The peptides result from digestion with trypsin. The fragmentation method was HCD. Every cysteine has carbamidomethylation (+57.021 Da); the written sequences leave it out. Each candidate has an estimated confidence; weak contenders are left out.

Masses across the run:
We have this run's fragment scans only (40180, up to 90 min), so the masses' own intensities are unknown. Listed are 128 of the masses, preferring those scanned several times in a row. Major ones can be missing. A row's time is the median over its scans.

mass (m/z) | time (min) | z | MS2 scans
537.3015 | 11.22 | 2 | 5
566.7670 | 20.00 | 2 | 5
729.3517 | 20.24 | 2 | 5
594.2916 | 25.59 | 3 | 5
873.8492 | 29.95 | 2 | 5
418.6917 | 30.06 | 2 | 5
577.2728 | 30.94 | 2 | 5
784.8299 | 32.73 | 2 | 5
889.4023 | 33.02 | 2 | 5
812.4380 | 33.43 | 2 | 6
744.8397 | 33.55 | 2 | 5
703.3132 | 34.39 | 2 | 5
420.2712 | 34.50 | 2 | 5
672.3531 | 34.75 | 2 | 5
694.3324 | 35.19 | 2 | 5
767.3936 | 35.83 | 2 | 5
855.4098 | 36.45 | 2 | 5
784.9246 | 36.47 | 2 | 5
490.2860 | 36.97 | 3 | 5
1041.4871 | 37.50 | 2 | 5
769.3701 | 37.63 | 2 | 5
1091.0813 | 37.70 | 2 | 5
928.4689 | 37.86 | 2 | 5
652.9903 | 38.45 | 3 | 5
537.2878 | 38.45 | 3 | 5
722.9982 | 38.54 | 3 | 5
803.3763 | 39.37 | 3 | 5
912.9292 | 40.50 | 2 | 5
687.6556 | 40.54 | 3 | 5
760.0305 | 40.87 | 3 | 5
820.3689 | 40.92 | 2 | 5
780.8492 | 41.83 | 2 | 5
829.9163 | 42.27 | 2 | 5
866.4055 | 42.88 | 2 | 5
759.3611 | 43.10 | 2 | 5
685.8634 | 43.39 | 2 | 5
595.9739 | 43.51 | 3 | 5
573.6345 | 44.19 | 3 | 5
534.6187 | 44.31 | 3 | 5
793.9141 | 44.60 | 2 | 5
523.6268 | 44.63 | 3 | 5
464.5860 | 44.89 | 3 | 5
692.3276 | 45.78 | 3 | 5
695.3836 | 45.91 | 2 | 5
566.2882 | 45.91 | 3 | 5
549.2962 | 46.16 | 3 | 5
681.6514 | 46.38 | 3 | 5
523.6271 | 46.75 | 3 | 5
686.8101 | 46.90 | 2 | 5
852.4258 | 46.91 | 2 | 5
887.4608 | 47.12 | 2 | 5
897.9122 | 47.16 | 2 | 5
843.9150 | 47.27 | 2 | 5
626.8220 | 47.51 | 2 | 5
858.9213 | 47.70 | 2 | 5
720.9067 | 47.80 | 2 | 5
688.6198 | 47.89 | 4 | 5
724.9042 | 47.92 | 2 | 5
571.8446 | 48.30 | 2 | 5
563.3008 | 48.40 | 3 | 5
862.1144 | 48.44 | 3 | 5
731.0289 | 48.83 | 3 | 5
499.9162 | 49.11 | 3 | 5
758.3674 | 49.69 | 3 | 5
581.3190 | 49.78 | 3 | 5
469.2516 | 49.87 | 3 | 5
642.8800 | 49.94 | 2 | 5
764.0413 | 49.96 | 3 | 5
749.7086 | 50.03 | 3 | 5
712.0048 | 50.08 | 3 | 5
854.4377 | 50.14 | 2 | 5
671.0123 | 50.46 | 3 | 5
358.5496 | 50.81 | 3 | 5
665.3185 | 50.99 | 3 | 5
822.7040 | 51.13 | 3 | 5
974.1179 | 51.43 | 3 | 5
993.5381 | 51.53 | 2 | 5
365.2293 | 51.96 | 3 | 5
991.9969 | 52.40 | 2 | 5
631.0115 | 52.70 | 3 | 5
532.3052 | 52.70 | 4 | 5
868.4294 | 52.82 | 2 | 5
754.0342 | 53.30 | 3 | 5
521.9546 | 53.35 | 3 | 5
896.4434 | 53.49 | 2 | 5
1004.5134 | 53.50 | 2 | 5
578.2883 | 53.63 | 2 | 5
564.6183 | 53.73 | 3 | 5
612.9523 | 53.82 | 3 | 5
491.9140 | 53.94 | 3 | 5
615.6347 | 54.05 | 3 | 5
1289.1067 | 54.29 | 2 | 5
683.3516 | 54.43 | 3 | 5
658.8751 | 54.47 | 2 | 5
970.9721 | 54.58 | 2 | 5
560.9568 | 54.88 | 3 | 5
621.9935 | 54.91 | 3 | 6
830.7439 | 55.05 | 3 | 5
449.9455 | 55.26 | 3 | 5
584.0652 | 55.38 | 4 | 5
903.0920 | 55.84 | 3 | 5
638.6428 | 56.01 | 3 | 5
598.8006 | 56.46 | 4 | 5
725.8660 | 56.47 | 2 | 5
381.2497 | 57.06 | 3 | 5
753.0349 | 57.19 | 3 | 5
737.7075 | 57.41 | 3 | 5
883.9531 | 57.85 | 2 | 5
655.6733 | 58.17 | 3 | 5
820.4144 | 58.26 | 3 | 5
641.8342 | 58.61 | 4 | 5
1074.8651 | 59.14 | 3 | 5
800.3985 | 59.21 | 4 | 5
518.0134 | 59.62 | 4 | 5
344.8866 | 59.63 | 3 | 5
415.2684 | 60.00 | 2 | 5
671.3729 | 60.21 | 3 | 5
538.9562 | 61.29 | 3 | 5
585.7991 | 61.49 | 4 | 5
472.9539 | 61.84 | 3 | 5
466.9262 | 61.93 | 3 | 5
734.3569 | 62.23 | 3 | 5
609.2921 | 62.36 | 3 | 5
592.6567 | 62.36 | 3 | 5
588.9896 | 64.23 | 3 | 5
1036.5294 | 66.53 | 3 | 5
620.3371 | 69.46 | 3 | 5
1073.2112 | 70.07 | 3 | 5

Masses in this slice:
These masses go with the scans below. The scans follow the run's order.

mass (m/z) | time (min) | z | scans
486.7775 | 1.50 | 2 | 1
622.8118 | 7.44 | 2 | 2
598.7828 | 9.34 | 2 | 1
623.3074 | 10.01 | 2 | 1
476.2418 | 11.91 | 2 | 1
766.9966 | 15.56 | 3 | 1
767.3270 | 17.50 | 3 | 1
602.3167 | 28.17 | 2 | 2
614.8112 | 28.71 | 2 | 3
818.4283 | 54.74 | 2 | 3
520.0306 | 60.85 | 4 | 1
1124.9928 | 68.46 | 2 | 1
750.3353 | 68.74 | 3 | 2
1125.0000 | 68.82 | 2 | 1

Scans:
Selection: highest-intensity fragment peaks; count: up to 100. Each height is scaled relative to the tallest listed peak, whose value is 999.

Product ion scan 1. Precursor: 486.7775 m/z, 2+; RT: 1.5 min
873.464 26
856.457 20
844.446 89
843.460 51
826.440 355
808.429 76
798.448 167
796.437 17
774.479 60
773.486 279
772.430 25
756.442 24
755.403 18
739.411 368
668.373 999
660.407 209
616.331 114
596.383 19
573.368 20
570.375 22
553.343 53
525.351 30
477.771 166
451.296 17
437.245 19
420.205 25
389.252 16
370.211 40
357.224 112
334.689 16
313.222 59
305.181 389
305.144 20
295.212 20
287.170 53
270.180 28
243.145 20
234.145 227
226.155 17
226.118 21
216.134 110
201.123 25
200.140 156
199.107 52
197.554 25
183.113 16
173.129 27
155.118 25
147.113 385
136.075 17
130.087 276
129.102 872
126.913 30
Best candidate: VTRPVDASK (confident, 99%)
Peak assignments: 668.37 b6, 129.10 y1-H2O, 305.18 y3, 147.11 y1, 739.41 b7, 826.44 b8, 130.09 y1-NH3, 234.15 y2, 798.45 a8, 477.77 parent-H2O²⁺, 616.33 y6, 357.22 b3, 216.13 y2-H2O, 808.43 b8-H2O, 287.17 y3-H2O, 553.34 b5, 370.21 b7²⁺, 525.35 a5, 173.13 a2, 873.46 y8, 772.43 y7, 201.12 b2, 420.21 y4, 856.46 y8-NH3, 437.25 y8²⁺, 755.40 y7-NH3, 334.69 b6²⁺, 183.11 b2-H2O

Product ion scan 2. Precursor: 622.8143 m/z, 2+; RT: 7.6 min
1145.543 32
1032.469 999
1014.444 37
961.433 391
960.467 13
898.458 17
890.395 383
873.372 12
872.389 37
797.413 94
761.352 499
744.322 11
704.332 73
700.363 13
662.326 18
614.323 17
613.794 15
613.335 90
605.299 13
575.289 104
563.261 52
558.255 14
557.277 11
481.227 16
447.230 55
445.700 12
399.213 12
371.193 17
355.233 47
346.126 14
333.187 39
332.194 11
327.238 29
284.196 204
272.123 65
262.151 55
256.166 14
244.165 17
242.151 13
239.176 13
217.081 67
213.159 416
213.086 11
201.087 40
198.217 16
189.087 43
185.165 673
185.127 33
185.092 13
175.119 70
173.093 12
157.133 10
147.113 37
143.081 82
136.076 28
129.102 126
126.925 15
Best candidate: VIAAEGEQNASR (confident, 99%)
Peak assignments: 1032.47 y10, 185.17 a2, 761.35 y7, 213.16 b2, 961.43 y9, 890.40 y8, 284.20 b3, 575.29 y5, 143.08 internal-AA, 704.33 y6, 175.12 y1, 272.12 internal-AAE, 262.15 y2, 447.23 y4, 355.23 b4, 201.09 internal-AE, 333.19 y3, 872.39 y8-H2O, 185.13 internal-IA, 1145.54 y11, 327.24 a4, 256.17 internal-IAA, 445.70 y8²⁺, 173.09 internal-AE-CO, 873.37 y8-NH3, 557.28 y5-H2O, 744.32 y7-NH3, 157.13 internal-IA-CO

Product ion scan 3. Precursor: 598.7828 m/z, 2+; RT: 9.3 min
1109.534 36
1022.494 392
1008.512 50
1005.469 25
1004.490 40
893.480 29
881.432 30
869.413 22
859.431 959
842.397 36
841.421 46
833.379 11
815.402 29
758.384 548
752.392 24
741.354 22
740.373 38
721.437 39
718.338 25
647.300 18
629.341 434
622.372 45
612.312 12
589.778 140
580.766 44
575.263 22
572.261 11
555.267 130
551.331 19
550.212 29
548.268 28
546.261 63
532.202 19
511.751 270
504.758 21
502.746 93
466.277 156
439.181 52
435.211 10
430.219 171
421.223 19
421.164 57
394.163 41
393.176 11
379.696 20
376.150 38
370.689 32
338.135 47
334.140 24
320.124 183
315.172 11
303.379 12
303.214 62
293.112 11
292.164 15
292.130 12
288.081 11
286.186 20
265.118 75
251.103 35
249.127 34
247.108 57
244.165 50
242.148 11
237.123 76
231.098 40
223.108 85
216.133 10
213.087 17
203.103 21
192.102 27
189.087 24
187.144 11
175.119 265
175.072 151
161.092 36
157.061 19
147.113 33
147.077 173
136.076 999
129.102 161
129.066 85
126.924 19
Best candidate: SSYTEYYKR (confident, 99%)
Peak assignments: 136.08 immonium Y, 859.43 y6, 758.38 y5, 629.34 y4, 1022.49 y7, 511.75 y7²⁺, 175.12 y1, 320.12 b3-H2O, 147.08 a2, 430.22 y6²⁺, 466.28 y3, 175.07 b2, 589.78 parent-H2O²⁺, 555.27 y8²⁺, 502.75 y7-H2O²⁺, 223.11 internal-SY-CO, 237.12 internal-YT-CO, 265.12 internal-YT, 546.26 y8-H2O²⁺, 303.21 y2, 247.11 internal-YT-H2O, 439.18 b4, 338.14 b3, 841.42 y6-H2O, 394.16 internal-YTE, 1004.49 y7-H2O, 231.10 internal-TE, 740.37 y5-H2O, 376.15 internal-YTE-H2O, 842.40 y6-NH3, 1109.53 y8, 251.10 internal-SY, 370.69 y5-H2O²⁺, 550.21 b5-H2O, 1005.47 y7-NH3, 741.35 y5-NH3, 203.10 internal-TE-CO, 379.70 y5²⁺, 286.19 y2-NH3, 157.06 b2-H2O, 213.09 internal-TE-H2O, 292.16 internal-YK, 612.31 y4-NH3, 293.11 internal-EY, 315.17 y4²⁺

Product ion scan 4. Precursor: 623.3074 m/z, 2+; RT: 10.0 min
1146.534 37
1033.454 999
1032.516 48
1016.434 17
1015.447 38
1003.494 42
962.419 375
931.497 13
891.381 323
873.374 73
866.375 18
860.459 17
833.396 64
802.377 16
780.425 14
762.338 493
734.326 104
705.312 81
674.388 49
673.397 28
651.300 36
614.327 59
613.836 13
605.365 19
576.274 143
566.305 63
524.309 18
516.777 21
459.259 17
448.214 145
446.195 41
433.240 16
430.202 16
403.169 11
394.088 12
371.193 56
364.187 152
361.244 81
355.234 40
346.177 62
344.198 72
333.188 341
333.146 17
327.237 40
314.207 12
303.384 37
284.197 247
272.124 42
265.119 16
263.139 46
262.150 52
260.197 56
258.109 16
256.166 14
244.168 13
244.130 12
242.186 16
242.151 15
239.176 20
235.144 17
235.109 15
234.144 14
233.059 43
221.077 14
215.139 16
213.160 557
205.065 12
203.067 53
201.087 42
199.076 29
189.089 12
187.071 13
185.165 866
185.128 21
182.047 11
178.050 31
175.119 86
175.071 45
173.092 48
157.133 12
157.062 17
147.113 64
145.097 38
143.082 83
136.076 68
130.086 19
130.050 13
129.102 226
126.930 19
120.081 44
Compared with scan 2, this peptide measures about 0.99 Da heavier. The peaks in common include that scan's b2, b3, b4, y1, y2 and y3. Shifted by that mass: scan 2's y4 to 448.21, y5 to 576.27, y6 to 705.31, y7 to 762.34, y8 to 891.38.
Best candidate: VIAAEGEQN(deam)ASR (confident, 98%)
Peak assignments: 1033.45 y10, 185.17 a2, 213.16 b2, 762.34 y7, 962.42 y9, 333.19 y3, 891.38 y8, 284.20 b3, 448.21 y4, 576.27 y5, 175.12 y1, 143.08 internal-AA, 705.31 y6, 873.37 y8-H2O, 262.15 y2, 173.09 internal-AE-CO, 272.12 internal-AAE, 201.09 internal-AE, 446.20 y8²⁺, 355.23 b4, 327.24 a4, 1015.45 y10-H2O, 1146.53 y11, 185.13 internal-IA, 1016.43 y10-NH3, 430.20 y4-H2O, 258.11 internal-EQ, 256.17 internal-IAA, 187.07 internal-EG, 157.13 internal-IA-CO

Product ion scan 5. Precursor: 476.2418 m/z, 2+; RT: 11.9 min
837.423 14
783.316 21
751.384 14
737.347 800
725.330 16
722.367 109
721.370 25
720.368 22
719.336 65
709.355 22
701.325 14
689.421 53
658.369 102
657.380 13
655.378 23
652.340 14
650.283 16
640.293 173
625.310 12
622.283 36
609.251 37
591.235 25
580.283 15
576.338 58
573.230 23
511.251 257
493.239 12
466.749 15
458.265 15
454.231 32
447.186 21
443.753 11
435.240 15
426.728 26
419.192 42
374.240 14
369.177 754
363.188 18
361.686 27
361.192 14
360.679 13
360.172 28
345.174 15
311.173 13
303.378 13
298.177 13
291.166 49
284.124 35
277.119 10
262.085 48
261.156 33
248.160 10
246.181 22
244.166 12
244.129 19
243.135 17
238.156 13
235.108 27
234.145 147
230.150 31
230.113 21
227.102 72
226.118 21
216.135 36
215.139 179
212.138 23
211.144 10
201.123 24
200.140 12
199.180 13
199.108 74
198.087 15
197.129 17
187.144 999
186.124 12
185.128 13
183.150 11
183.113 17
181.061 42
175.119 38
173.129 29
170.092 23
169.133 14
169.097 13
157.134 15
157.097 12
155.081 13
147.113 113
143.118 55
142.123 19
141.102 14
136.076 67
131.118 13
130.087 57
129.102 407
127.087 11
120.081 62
Best candidate: TLPEGYGSK (confident, 99%)
Peak assignments: 187.14 a2, 737.35 y7, 369.18 y7²⁺, 129.10 y1-H2O, 511.25 y5, 215.14 b2, 640.29 y6, 234.15 y2, 147.11 y1, 199.11 internal-PE-CO, 227.10 internal-PE, 136.08 immonium Y, 719.34 y7-H2O, 130.09 y1-NH3, 291.17 y3, 216.14 y2-H2O, 622.28 y6-H2O, 284.12 internal-PEG, 454.23 y4, 360.17 y7-H2O²⁺, 447.19 internal-PEGY, 197.13 b2-H2O, 493.24 y5-H2O, 183.15 internal-LP-CO, 211.14 internal-LP

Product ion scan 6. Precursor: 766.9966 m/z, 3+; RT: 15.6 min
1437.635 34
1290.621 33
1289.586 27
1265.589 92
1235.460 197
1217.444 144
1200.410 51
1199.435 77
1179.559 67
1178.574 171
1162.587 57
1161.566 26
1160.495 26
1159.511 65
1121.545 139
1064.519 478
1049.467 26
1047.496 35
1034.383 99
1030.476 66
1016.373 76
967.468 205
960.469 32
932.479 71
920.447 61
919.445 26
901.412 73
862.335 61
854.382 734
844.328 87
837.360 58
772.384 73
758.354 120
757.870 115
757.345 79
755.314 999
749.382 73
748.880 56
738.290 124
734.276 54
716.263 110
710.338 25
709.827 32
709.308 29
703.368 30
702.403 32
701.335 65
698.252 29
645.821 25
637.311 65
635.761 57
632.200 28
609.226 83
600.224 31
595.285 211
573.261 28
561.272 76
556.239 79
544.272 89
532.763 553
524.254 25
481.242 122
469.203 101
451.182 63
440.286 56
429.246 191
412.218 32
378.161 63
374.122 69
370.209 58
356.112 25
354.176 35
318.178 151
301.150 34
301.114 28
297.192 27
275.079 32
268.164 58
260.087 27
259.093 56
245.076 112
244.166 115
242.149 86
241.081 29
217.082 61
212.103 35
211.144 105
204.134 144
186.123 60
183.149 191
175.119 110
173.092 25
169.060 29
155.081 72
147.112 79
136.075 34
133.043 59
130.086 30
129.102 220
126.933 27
Best candidate: EGGKDSCQGDSGGPLVCNYNGK (confident, 99%)
Peak assignments: 755.31 y6, 854.38 y7, 532.76 y9²⁺, 1064.52 y9, 129.10 y1-H2O, 595.29 y5, 967.47 y8, 1235.46 b13, 183.15 internal-PL-CO, 1178.57 y11, 318.18 y3, 1217.44 b13-H2O, 204.13 y2, 1121.55 y10, 738.29 y6-NH3, 481.24 y4, 716.26 b7-H2O, 211.14 internal-PL, 469.20 b5-H2O, 1034.38 b10, 1265.59 y12, 844.33 b8-H2O, 609.23 b13-H2O²⁺, 556.24 b6-H2O, 147.11 y1, 561.27 y10²⁺, 1016.37 b10-H2O, 155.08 internal-GP, 378.16 y6²⁺, 451.18 b9-H2O²⁺, 862.34 b8, 186.12 y2-H2O, 133.04 immonium C(cam), 837.36 y7-NH3, 268.16 internal-GPL, 734.28 b7, 1047.50 y9-NH3, 354.18 b4-H2O, 212.10 internal-GGP, 301.15 y3-NH3, 136.08 immonium Y, 1437.64 y14, 275.08 internal-CN, 130.09 y1-NH3, 169.06 b2-H2O, 301.11 internal-QGD, 260.09 internal-GDS, 524.25 y9-NH3²⁺

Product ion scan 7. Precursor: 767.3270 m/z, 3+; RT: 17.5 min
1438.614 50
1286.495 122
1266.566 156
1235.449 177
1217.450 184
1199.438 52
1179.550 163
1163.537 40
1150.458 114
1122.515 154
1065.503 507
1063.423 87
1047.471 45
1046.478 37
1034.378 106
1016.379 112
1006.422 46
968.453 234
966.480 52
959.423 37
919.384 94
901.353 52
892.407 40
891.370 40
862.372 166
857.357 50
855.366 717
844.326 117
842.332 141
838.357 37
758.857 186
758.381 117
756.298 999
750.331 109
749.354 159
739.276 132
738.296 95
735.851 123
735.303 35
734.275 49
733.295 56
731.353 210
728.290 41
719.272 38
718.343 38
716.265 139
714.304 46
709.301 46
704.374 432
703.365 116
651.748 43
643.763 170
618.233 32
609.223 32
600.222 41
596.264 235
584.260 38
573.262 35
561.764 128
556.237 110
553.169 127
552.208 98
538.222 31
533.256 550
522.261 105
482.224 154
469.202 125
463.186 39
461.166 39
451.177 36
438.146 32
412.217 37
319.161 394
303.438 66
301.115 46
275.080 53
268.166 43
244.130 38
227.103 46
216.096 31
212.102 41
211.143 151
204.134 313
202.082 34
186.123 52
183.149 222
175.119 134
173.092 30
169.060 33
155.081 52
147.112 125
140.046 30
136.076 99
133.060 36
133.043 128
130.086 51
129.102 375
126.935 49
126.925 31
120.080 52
Relative to scan 6, the neutral mass is about 0.99 Da heavier. The peaks in common include that scan's b7, b10, b13, y1 and y2. Moved by the same mass: scan 6's y3 to 319.16, y4 to 482.22, y5 to 596.26, y6 to 756.30, y7 to 855.37.
Best candidate: EGGKDSCQGDSGGPLVCNYN(deam)GK (confident, 99%)
Peak assignments: 756.30 y6, 855.37 y7, 533.26 y9²⁺, 1065.50 y9, 319.16 y3, 129.10 y1-H2O, 204.13 y2, 596.26 y5, 968.45 y8, 183.15 internal-PL-CO, 1217.45 b13-H2O, 1235.45 b13, 1179.55 y11, 1266.57 y12, 1122.52 y10, 482.22 y4, 211.14 internal-PL, 716.27 b7-H2O, 739.28 y6-NH3, 133.04 immonium C(cam), 561.76 y10²⁺, 553.17 internal-CNYN(deam), 147.11 y1, 469.20 b5-H2O, 844.33 b8-H2O, 1016.38 b10-H2O, 556.24 b6-H2O, 1034.38 b10, 136.08 immonium Y, 552.21 b11-H2O²⁺, 275.08 internal-CN, 155.08 internal-GP, 901.35 b9-H2O, 186.12 y2-H2O, 130.09 y1-NH3, 1438.61 y14, 734.28 b7, 714.30 b15-H2O²⁺, 301.12 internal-QGD, 268.17 internal-GPL, 212.10 internal-GGP, 244.13 internal-KD, 451.18 b9-H2O²⁺, 202.08 internal-SGG, 169.06 b2-H2O, 618.23 b13²⁺, 609.22 b13-H2O²⁺, 438.15 internal-CNY, 216.10 a3

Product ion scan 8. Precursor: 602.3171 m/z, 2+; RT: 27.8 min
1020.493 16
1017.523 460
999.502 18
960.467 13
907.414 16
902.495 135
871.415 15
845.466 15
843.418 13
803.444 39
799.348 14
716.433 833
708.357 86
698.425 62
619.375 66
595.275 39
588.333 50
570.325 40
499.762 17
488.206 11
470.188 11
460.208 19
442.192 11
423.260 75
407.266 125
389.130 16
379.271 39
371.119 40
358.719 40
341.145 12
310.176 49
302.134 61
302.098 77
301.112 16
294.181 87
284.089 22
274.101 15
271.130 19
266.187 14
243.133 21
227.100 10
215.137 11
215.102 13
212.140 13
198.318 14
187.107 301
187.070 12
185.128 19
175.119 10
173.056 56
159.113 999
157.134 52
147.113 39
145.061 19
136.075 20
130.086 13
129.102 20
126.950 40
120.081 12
Best candidate: SVDGEPPVIYK (confident, 99%)
Peak assignments: 159.11 a2, 716.43 y6, 1017.52 y9, 187.11 b2, 902.50 y8, 407.27 internal-PPVI, 294.18 internal-PPV, 302.10 internal-DGE, 423.26 y3, 619.38 y5, 302.13 b3, 173.06 internal-DG, 310.18 y2, 570.33 internal-PPVIY, 358.72 y6²⁺, 147.11 y1, 284.09 internal-DGE-H2O, 129.10 y1-H2O, 136.08 immonium Y, 145.06 internal-DG-CO, 999.50 y9-H2O, 845.47 y7, 215.10 internal-VD, 130.09 y1-NH3, 187.07 internal-GE, 341.15 b4-H2O, 470.19 b5-H2O, 227.10 internal-EP

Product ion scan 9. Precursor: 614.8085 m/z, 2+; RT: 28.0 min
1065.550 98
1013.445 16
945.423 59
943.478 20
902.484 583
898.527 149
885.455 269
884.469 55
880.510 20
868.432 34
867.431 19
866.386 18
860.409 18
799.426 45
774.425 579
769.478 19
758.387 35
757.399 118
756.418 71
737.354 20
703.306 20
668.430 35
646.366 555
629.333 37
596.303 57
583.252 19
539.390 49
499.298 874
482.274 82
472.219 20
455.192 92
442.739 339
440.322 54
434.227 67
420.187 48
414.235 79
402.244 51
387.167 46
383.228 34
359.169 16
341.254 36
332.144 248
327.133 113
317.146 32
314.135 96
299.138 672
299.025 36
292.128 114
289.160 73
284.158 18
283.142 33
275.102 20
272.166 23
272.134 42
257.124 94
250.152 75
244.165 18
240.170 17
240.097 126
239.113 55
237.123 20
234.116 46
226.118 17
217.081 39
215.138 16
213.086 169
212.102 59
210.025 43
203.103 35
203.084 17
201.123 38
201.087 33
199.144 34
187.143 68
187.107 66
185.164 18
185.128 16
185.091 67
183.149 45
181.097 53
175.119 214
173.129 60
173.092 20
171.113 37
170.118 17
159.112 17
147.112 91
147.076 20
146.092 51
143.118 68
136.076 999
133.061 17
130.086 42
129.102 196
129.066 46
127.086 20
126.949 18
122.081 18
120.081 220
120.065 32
Best candidate: YYQQFPINR (confident, 99%)
Peak assignments: 136.08 immonium Y, 499.30 y4, 299.14 a2, 902.48 y7, 774.43 y6, 646.37 y5, 885.46 y7-NH3, 120.08 immonium F, 175.12 y1, 757.40 y6-NH3, 292.13 internal-YQ, 327.13 b2, 1065.55 y8, 257.12 internal-QQ, 455.19 b3, 482.27 y4-NH3, 250.15 y4²⁺, 289.16 y2, 402.24 y3, 420.19 internal-YQQ, 272.13 y2-NH3, 629.33 y5-NH3, 583.25 b4

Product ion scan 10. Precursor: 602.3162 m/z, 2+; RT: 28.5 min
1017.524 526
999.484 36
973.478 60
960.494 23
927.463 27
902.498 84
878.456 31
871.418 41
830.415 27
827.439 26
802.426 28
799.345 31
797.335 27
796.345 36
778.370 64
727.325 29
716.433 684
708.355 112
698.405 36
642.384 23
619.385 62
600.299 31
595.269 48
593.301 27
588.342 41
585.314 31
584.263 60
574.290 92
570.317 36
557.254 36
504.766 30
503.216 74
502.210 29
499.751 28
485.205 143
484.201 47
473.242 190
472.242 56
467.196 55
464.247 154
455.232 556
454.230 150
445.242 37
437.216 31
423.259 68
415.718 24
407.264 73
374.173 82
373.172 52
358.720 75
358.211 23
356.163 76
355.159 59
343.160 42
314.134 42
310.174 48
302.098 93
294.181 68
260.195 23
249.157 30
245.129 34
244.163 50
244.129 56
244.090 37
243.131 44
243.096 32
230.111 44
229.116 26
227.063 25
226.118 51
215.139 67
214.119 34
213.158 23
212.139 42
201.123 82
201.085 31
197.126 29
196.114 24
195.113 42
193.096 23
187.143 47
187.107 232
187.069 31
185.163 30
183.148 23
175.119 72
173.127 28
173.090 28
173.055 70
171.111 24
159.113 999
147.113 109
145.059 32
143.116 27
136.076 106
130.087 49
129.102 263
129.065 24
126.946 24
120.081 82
The same precursor as scan 8. The peaks in common include that scan's y1, y2, y3, y5, y6, y6²⁺, y8 and y9.
Best candidate: SVDGEPPVIYK (confident, 99%)
Peak assignments: 159.11 a2, 716.43 y6, 1017.52 y9, 129.10 y1-H2O, 187.11 b2, 147.11 y1, 136.08 immonium Y, 302.10 internal-DGE, 902.50 y8, 358.72 y6²⁺, 407.26 internal-PPVI, 423.26 y3, 294.18 internal-PPV, 619.39 y5, 130.09 y1-NH3, 310.17 y2

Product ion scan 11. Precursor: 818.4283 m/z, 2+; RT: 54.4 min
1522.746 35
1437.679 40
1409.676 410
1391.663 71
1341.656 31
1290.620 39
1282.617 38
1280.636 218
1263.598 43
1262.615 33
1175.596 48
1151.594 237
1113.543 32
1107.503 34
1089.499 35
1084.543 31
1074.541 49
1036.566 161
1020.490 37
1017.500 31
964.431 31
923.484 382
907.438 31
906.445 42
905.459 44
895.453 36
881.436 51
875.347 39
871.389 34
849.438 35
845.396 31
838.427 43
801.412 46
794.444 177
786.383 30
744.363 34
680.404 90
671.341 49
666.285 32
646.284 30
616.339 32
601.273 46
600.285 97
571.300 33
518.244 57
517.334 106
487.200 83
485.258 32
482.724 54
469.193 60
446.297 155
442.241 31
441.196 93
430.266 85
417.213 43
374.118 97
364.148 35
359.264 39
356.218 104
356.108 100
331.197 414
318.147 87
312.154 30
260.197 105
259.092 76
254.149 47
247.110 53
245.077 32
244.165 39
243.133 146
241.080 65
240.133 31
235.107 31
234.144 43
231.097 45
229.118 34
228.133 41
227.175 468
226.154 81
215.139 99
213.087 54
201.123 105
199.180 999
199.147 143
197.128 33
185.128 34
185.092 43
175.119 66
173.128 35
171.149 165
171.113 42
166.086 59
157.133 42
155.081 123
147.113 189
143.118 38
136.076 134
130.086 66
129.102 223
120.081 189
Best candidate: IIEEDIENYASVIK (confident, 99%)
Peak assignments: 199.18 a2, 227.18 b2, 1409.68 y12, 923.48 y8, 1151.59 y10, 129.10 y1-H2O, 1280.64 y11, 147.11 y1, 794.44 y7, 1036.57 y9, 446.30 y4, 243.13 internal-IE, 136.08 immonium Y, 517.33 y5, 201.12 internal-DI-CO, 260.20 y2, 356.22 b3, 356.11 internal-EED-H2O, 215.14 internal-IE-CO, 374.12 internal-EED, 600.29 b5, 680.40 y6, 487.20 internal-IEED, 259.09 internal-EE, 1391.66 y12-H2O, 130.09 y1-NH3, 241.08 internal-EE-H2O, 231.10 internal-EE-CO, 1263.60 y11-NH3, 359.26 y3, 229.12 internal-DI, 1262.62 y11-H2O, 245.08 internal-ED, 485.26 b4, 235.11 internal-YA

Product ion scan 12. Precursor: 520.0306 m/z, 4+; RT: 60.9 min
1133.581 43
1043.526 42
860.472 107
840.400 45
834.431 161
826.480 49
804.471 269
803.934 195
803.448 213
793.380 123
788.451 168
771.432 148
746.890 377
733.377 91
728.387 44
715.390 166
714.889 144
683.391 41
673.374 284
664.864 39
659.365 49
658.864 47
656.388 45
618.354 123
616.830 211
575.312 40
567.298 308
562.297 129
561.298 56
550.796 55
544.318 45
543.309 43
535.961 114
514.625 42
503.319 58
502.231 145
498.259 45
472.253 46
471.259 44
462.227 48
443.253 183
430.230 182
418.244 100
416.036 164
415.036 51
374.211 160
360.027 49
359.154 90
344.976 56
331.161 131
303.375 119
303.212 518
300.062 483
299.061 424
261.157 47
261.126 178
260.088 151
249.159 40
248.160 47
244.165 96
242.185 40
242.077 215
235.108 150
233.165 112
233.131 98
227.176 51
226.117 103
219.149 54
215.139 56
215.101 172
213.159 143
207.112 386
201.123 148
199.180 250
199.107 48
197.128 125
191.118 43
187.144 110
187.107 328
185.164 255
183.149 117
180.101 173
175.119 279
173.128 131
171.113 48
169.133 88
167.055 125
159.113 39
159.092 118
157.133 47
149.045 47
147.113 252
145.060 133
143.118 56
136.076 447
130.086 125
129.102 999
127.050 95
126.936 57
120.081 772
Best candidate: GSDVIIM(ox)LVGNKTDLSDKR (confident, 99%)
Peak assignments: 303.21 y2, 746.89 y13²⁺, 567.30 y10²⁺, 673.37 y12²⁺, 175.12 y1, 242.08 b3-H2O, 803.45 y14²⁺, 616.83 y11²⁺, 715.39 y13-CH4SO²⁺ 13C, 834.43 y7, 374.21 internal-IIM(ox), 260.09 b3, 771.43 y14-CH4SO²⁺, 714.89 y13-CH4SO²⁺, 145.06 b2, 331.16 a4, 618.35 y5, 535.96 y14³⁺, 418.24 y3, 127.05 b2-H2O, 733.38 y6, 359.15 b4, 498.26 y13³⁺, 1133.58 y10, 664.86 y12-NH3²⁺

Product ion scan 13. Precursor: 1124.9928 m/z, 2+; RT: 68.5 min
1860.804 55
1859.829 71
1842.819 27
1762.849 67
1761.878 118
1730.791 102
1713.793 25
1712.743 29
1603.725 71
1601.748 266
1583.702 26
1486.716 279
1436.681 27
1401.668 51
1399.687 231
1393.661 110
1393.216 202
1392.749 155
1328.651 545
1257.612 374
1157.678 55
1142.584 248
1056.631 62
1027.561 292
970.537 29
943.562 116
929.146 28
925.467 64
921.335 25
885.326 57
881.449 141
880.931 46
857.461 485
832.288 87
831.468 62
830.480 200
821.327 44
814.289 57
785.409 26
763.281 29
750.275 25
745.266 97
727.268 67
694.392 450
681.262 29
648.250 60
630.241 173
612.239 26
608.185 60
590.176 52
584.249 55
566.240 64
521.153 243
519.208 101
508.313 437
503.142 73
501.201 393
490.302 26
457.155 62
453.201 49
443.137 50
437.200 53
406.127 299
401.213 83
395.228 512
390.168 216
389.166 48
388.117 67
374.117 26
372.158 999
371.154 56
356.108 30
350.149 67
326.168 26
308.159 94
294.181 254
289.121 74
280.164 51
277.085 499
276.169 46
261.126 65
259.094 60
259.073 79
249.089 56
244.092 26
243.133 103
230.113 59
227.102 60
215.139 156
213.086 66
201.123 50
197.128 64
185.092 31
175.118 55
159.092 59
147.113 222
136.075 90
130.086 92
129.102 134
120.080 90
Best candidate: EIM(ox)EEDSAADDGIYWLTFK (fairly confident, 90%)
Peak assignments: 372.16 b3-H2O, 1328.65 y11, 395.23 y3, 277.09 internal-M(ox)E, 857.46 y6, 694.39 y5, 508.31 y4, 501.20 b4-H2O, 1257.61 y10, 406.13 internal-M(ox)EE, 1027.56 y8, 1486.72 y13, 1601.75 y14, 294.18 y2, 1142.58 y9, 521.15 internal-M(ox)EED, 1399.69 y12, 147.11 y1, 390.17 b3, 630.24 b5-H2O, 215.14 a2, 129.10 y1-H2O, 243.13 b2, 1730.79 y15, 519.21 b4, 745.27 b6-H2O, 130.09 y1-NH3, 136.08 immonium Y, 120.08 immonium F, 259.07 internal-M(ox)E-H2O, 1859.83 y16, 350.15 internal-YW, 388.12 internal-M(ox)EE-H2O, 261.13 internal-IM(ox), 259.09 internal-EE, 648.25 b5, 230.11 internal-SAA, 159.09 immonium W, 249.09 internal-M(ox)E-CO, 276.17 y2-H2O, 356.11 internal-EED-H2O, 763.28 b6, 970.54 y7, 1842.82 y16-NH3, 374.12 internal-EED, 490.30 y4-H2O, 326.17 b3-CH4SO

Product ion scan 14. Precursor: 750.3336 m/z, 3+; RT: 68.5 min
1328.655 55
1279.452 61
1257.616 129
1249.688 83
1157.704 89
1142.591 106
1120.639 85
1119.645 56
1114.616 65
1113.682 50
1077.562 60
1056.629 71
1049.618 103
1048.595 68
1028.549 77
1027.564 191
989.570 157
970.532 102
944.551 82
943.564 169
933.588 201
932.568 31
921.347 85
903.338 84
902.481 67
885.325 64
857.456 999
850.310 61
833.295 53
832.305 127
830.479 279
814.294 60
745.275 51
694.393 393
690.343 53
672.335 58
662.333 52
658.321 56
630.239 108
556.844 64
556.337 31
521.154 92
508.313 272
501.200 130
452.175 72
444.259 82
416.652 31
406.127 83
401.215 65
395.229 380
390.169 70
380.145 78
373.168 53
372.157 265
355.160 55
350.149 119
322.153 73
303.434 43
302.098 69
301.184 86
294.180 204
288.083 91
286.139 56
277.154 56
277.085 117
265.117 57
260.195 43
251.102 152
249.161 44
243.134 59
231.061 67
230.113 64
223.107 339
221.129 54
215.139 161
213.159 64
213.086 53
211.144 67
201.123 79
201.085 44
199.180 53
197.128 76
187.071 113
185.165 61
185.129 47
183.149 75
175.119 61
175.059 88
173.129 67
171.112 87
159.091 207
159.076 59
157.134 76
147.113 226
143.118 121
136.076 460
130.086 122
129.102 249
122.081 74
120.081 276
The same neutral mass as scan 13, at another charge and at about the same time. Recurring here: that scan's y4, y5, y6, y7, y8, y9, y10 and y11.
Best candidate: EIM(ox)EEDSAADDGIYWLTFK (confident, 99%)
Peak assignments: 857.46 y6, 136.08 immonium Y, 694.39 y5, 395.23 y3, 120.08 immonium F, 508.31 y4, 372.16 b3-H2O, 129.10 y1-H2O, 147.11 y1, 159.09 immonium W, 294.18 y2, 1027.56 y8, 215.14 a2, 501.20 b4-H2O, 1257.62 y10, 832.31 b7-H2O, 130.09 y1-NH3, 143.12 internal-GI-CO, 350.15 internal-YW, 277.09 internal-M(ox)E, 187.07 internal-AD, 630.24 b5-H2O, 1142.59 y9, 970.53 y7, 521.15 internal-M(ox)EED, 288.08 internal-DDG, 171.11 internal-GI, 921.35 b8, 903.34 b8-H2O, 406.13 internal-M(ox)EE, 322.15 internal-YW-CO, 390.17 b3, 302.10 internal-ADD, 231.06 internal-DD, 230.11 internal-SAA, 850.31 b7, 1279.45 b12, 159.08 internal-SA, 243.13 b2, 286.14 internal-DGI, 277.15 y2-NH3, 1328.66 y11, 745.28 b6-H2O

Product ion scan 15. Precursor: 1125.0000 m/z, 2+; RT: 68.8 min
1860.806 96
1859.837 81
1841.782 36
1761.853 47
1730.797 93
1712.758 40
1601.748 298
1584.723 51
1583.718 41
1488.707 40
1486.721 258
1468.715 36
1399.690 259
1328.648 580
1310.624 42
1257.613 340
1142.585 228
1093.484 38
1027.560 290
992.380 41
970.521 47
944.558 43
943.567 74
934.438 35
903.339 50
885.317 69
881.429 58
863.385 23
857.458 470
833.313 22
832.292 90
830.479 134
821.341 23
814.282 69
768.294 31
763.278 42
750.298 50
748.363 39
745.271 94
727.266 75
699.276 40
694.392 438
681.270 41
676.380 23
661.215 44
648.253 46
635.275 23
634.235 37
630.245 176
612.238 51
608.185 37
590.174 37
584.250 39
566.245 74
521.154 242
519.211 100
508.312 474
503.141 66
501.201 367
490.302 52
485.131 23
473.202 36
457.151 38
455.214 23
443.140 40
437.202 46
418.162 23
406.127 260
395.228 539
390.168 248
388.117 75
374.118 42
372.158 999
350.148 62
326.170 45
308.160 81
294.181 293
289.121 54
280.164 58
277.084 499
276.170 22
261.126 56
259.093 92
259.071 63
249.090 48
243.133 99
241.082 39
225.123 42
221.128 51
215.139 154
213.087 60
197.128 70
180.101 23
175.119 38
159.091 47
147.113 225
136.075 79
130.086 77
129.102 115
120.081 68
Same neutral mass as scan 14, in a different charge state and at about the same time. Recurring here: scan 14's y3, y4, y5, y6, y8, y9, y10 and y11.
Best candidate: EIM(ox)EEDSAADDGIYWLTFK (confident, 99%)
Peak assignments: 372.16 b3-H2O, 1328.65 y11, 395.23 y3, 277.08 internal-M(ox)E, 508.31 y4, 857.46 y6, 694.39 y5, 501.20 b4-H2O, 1257.61 y10, 1601.75 y14, 294.18 y2, 1027.56 y8, 406.13 internal-M(ox)EE, 1399.69 y12, 1486.72 y13, 390.17 b3, 521.15 internal-M(ox)EED, 1142.59 y9, 147.11 y1, 630.25 b5-H2O, 215.14 a2, 129.10 y1-H2O, 519.21 b4, 243.13 b2, 745.27 b6-H2O, 1730.80 y15, 259.09 internal-EE, 1859.84 y16, 136.08 immonium Y, 130.09 y1-NH3, 388.12 internal-M(ox)EE-H2O, 120.08 immonium F, 350.15 internal-YW, 261.13 internal-IM(ox), 490.30 y4-H2O, 1584.72 y14-NH3, 903.34 b8-H2O, 249.09 internal-M(ox)E-CO, 159.09 immonium W, 648.25 b5, 326.17 b3-CH4SO, 374.12 internal-EED, 763.28 b6, 225.12 b2-H2O, 992.38 b9, 241.08 internal-EE-H2O, 1468.72 y13-H2O, 455.21 b4-CH4SO, 676.38 y5-H2O, 276.17 y2-H2O

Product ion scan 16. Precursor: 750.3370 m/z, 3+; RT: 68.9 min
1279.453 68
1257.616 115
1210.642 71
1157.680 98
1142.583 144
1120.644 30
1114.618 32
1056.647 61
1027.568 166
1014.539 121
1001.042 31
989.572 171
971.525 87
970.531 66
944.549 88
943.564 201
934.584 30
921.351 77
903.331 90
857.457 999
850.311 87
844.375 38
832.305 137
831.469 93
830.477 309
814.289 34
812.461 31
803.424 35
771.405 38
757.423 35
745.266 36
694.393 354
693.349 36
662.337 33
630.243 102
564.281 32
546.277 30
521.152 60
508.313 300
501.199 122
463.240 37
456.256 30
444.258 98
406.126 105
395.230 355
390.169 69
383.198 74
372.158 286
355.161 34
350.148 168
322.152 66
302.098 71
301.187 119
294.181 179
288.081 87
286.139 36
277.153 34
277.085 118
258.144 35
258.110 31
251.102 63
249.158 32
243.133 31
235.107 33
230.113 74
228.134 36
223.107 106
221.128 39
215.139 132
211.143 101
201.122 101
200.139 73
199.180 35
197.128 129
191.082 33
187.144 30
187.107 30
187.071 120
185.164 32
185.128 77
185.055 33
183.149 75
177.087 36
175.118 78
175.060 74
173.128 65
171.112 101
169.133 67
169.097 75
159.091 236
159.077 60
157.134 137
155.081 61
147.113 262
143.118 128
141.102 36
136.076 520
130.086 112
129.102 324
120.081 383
The same neutral mass as scan 15, in a different charge state and at about the same time. The peaks in common include that scan's y2, y3, y4, y5, y6, y8, y9 and y10.
Best candidate: EIM(ox)EEDSAADDGIYWLTFK (confident, 99%)
Peak assignments: 857.46 y6, 136.08 immonium Y, 120.08 immonium F, 395.23 y3, 694.39 y5, 129.10 y1-H2O, 508.31 y4, 372.16 b3-H2O, 147.11 y1, 159.09 immonium W, 294.18 y2, 350.15 internal-YW, 1027.57 y8, 1142.58 y9, 832.31 b7-H2O, 215.14 a2, 143.12 internal-GI-CO, 501.20 b4-H2O, 187.07 internal-AD, 277.09 internal-M(ox)E, 1257.62 y10, 130.09 y1-NH3, 406.13 internal-M(ox)EE, 630.24 b5-H2O, 171.11 internal-GI, 903.33 b8-H2O, 850.31 b7, 288.08 internal-DDG, 921.35 b8, 230.11 internal-SAA, 302.10 internal-ADD, 390.17 b3, 1279.45 b12, 970.53 y7, 521.15 internal-M(ox)EED, 159.08 internal-SA, 745.27 b6-H2O, 286.14 internal-DGI, 277.15 y2-NH3, 564.28 internal-YWLT, 243.13 b2, 258.11 internal-AAD

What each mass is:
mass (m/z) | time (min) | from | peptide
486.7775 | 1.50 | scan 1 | VTRPVDASK
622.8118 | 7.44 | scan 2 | VIAAEGEQNASR
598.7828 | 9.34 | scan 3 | SSYTEYYKR
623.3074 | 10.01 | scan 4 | VIAAEGEQN(deam)ASR
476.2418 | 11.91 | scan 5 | TLPEGYGSK
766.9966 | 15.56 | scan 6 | EGGKDSCQGDSGGPLVCNYNGK
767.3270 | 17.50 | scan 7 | EGGKDSCQGDSGGPLVCNYN(deam)GK
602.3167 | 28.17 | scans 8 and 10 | SVDGEPPVIYK
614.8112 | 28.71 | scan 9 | YYQQFPINR
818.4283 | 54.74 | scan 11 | IIEEDIENYASVIK
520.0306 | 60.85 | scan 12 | GSDVIIM(ox)LVGNKTDLSDKR
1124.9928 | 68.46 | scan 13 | EIM(ox)EEDSAADDGIYWLTFK
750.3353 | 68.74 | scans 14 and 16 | EIM(ox)EEDSAADDGIYWLTFK
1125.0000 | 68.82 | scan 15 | EIM(ox)EEDSAADDGIYWLTFK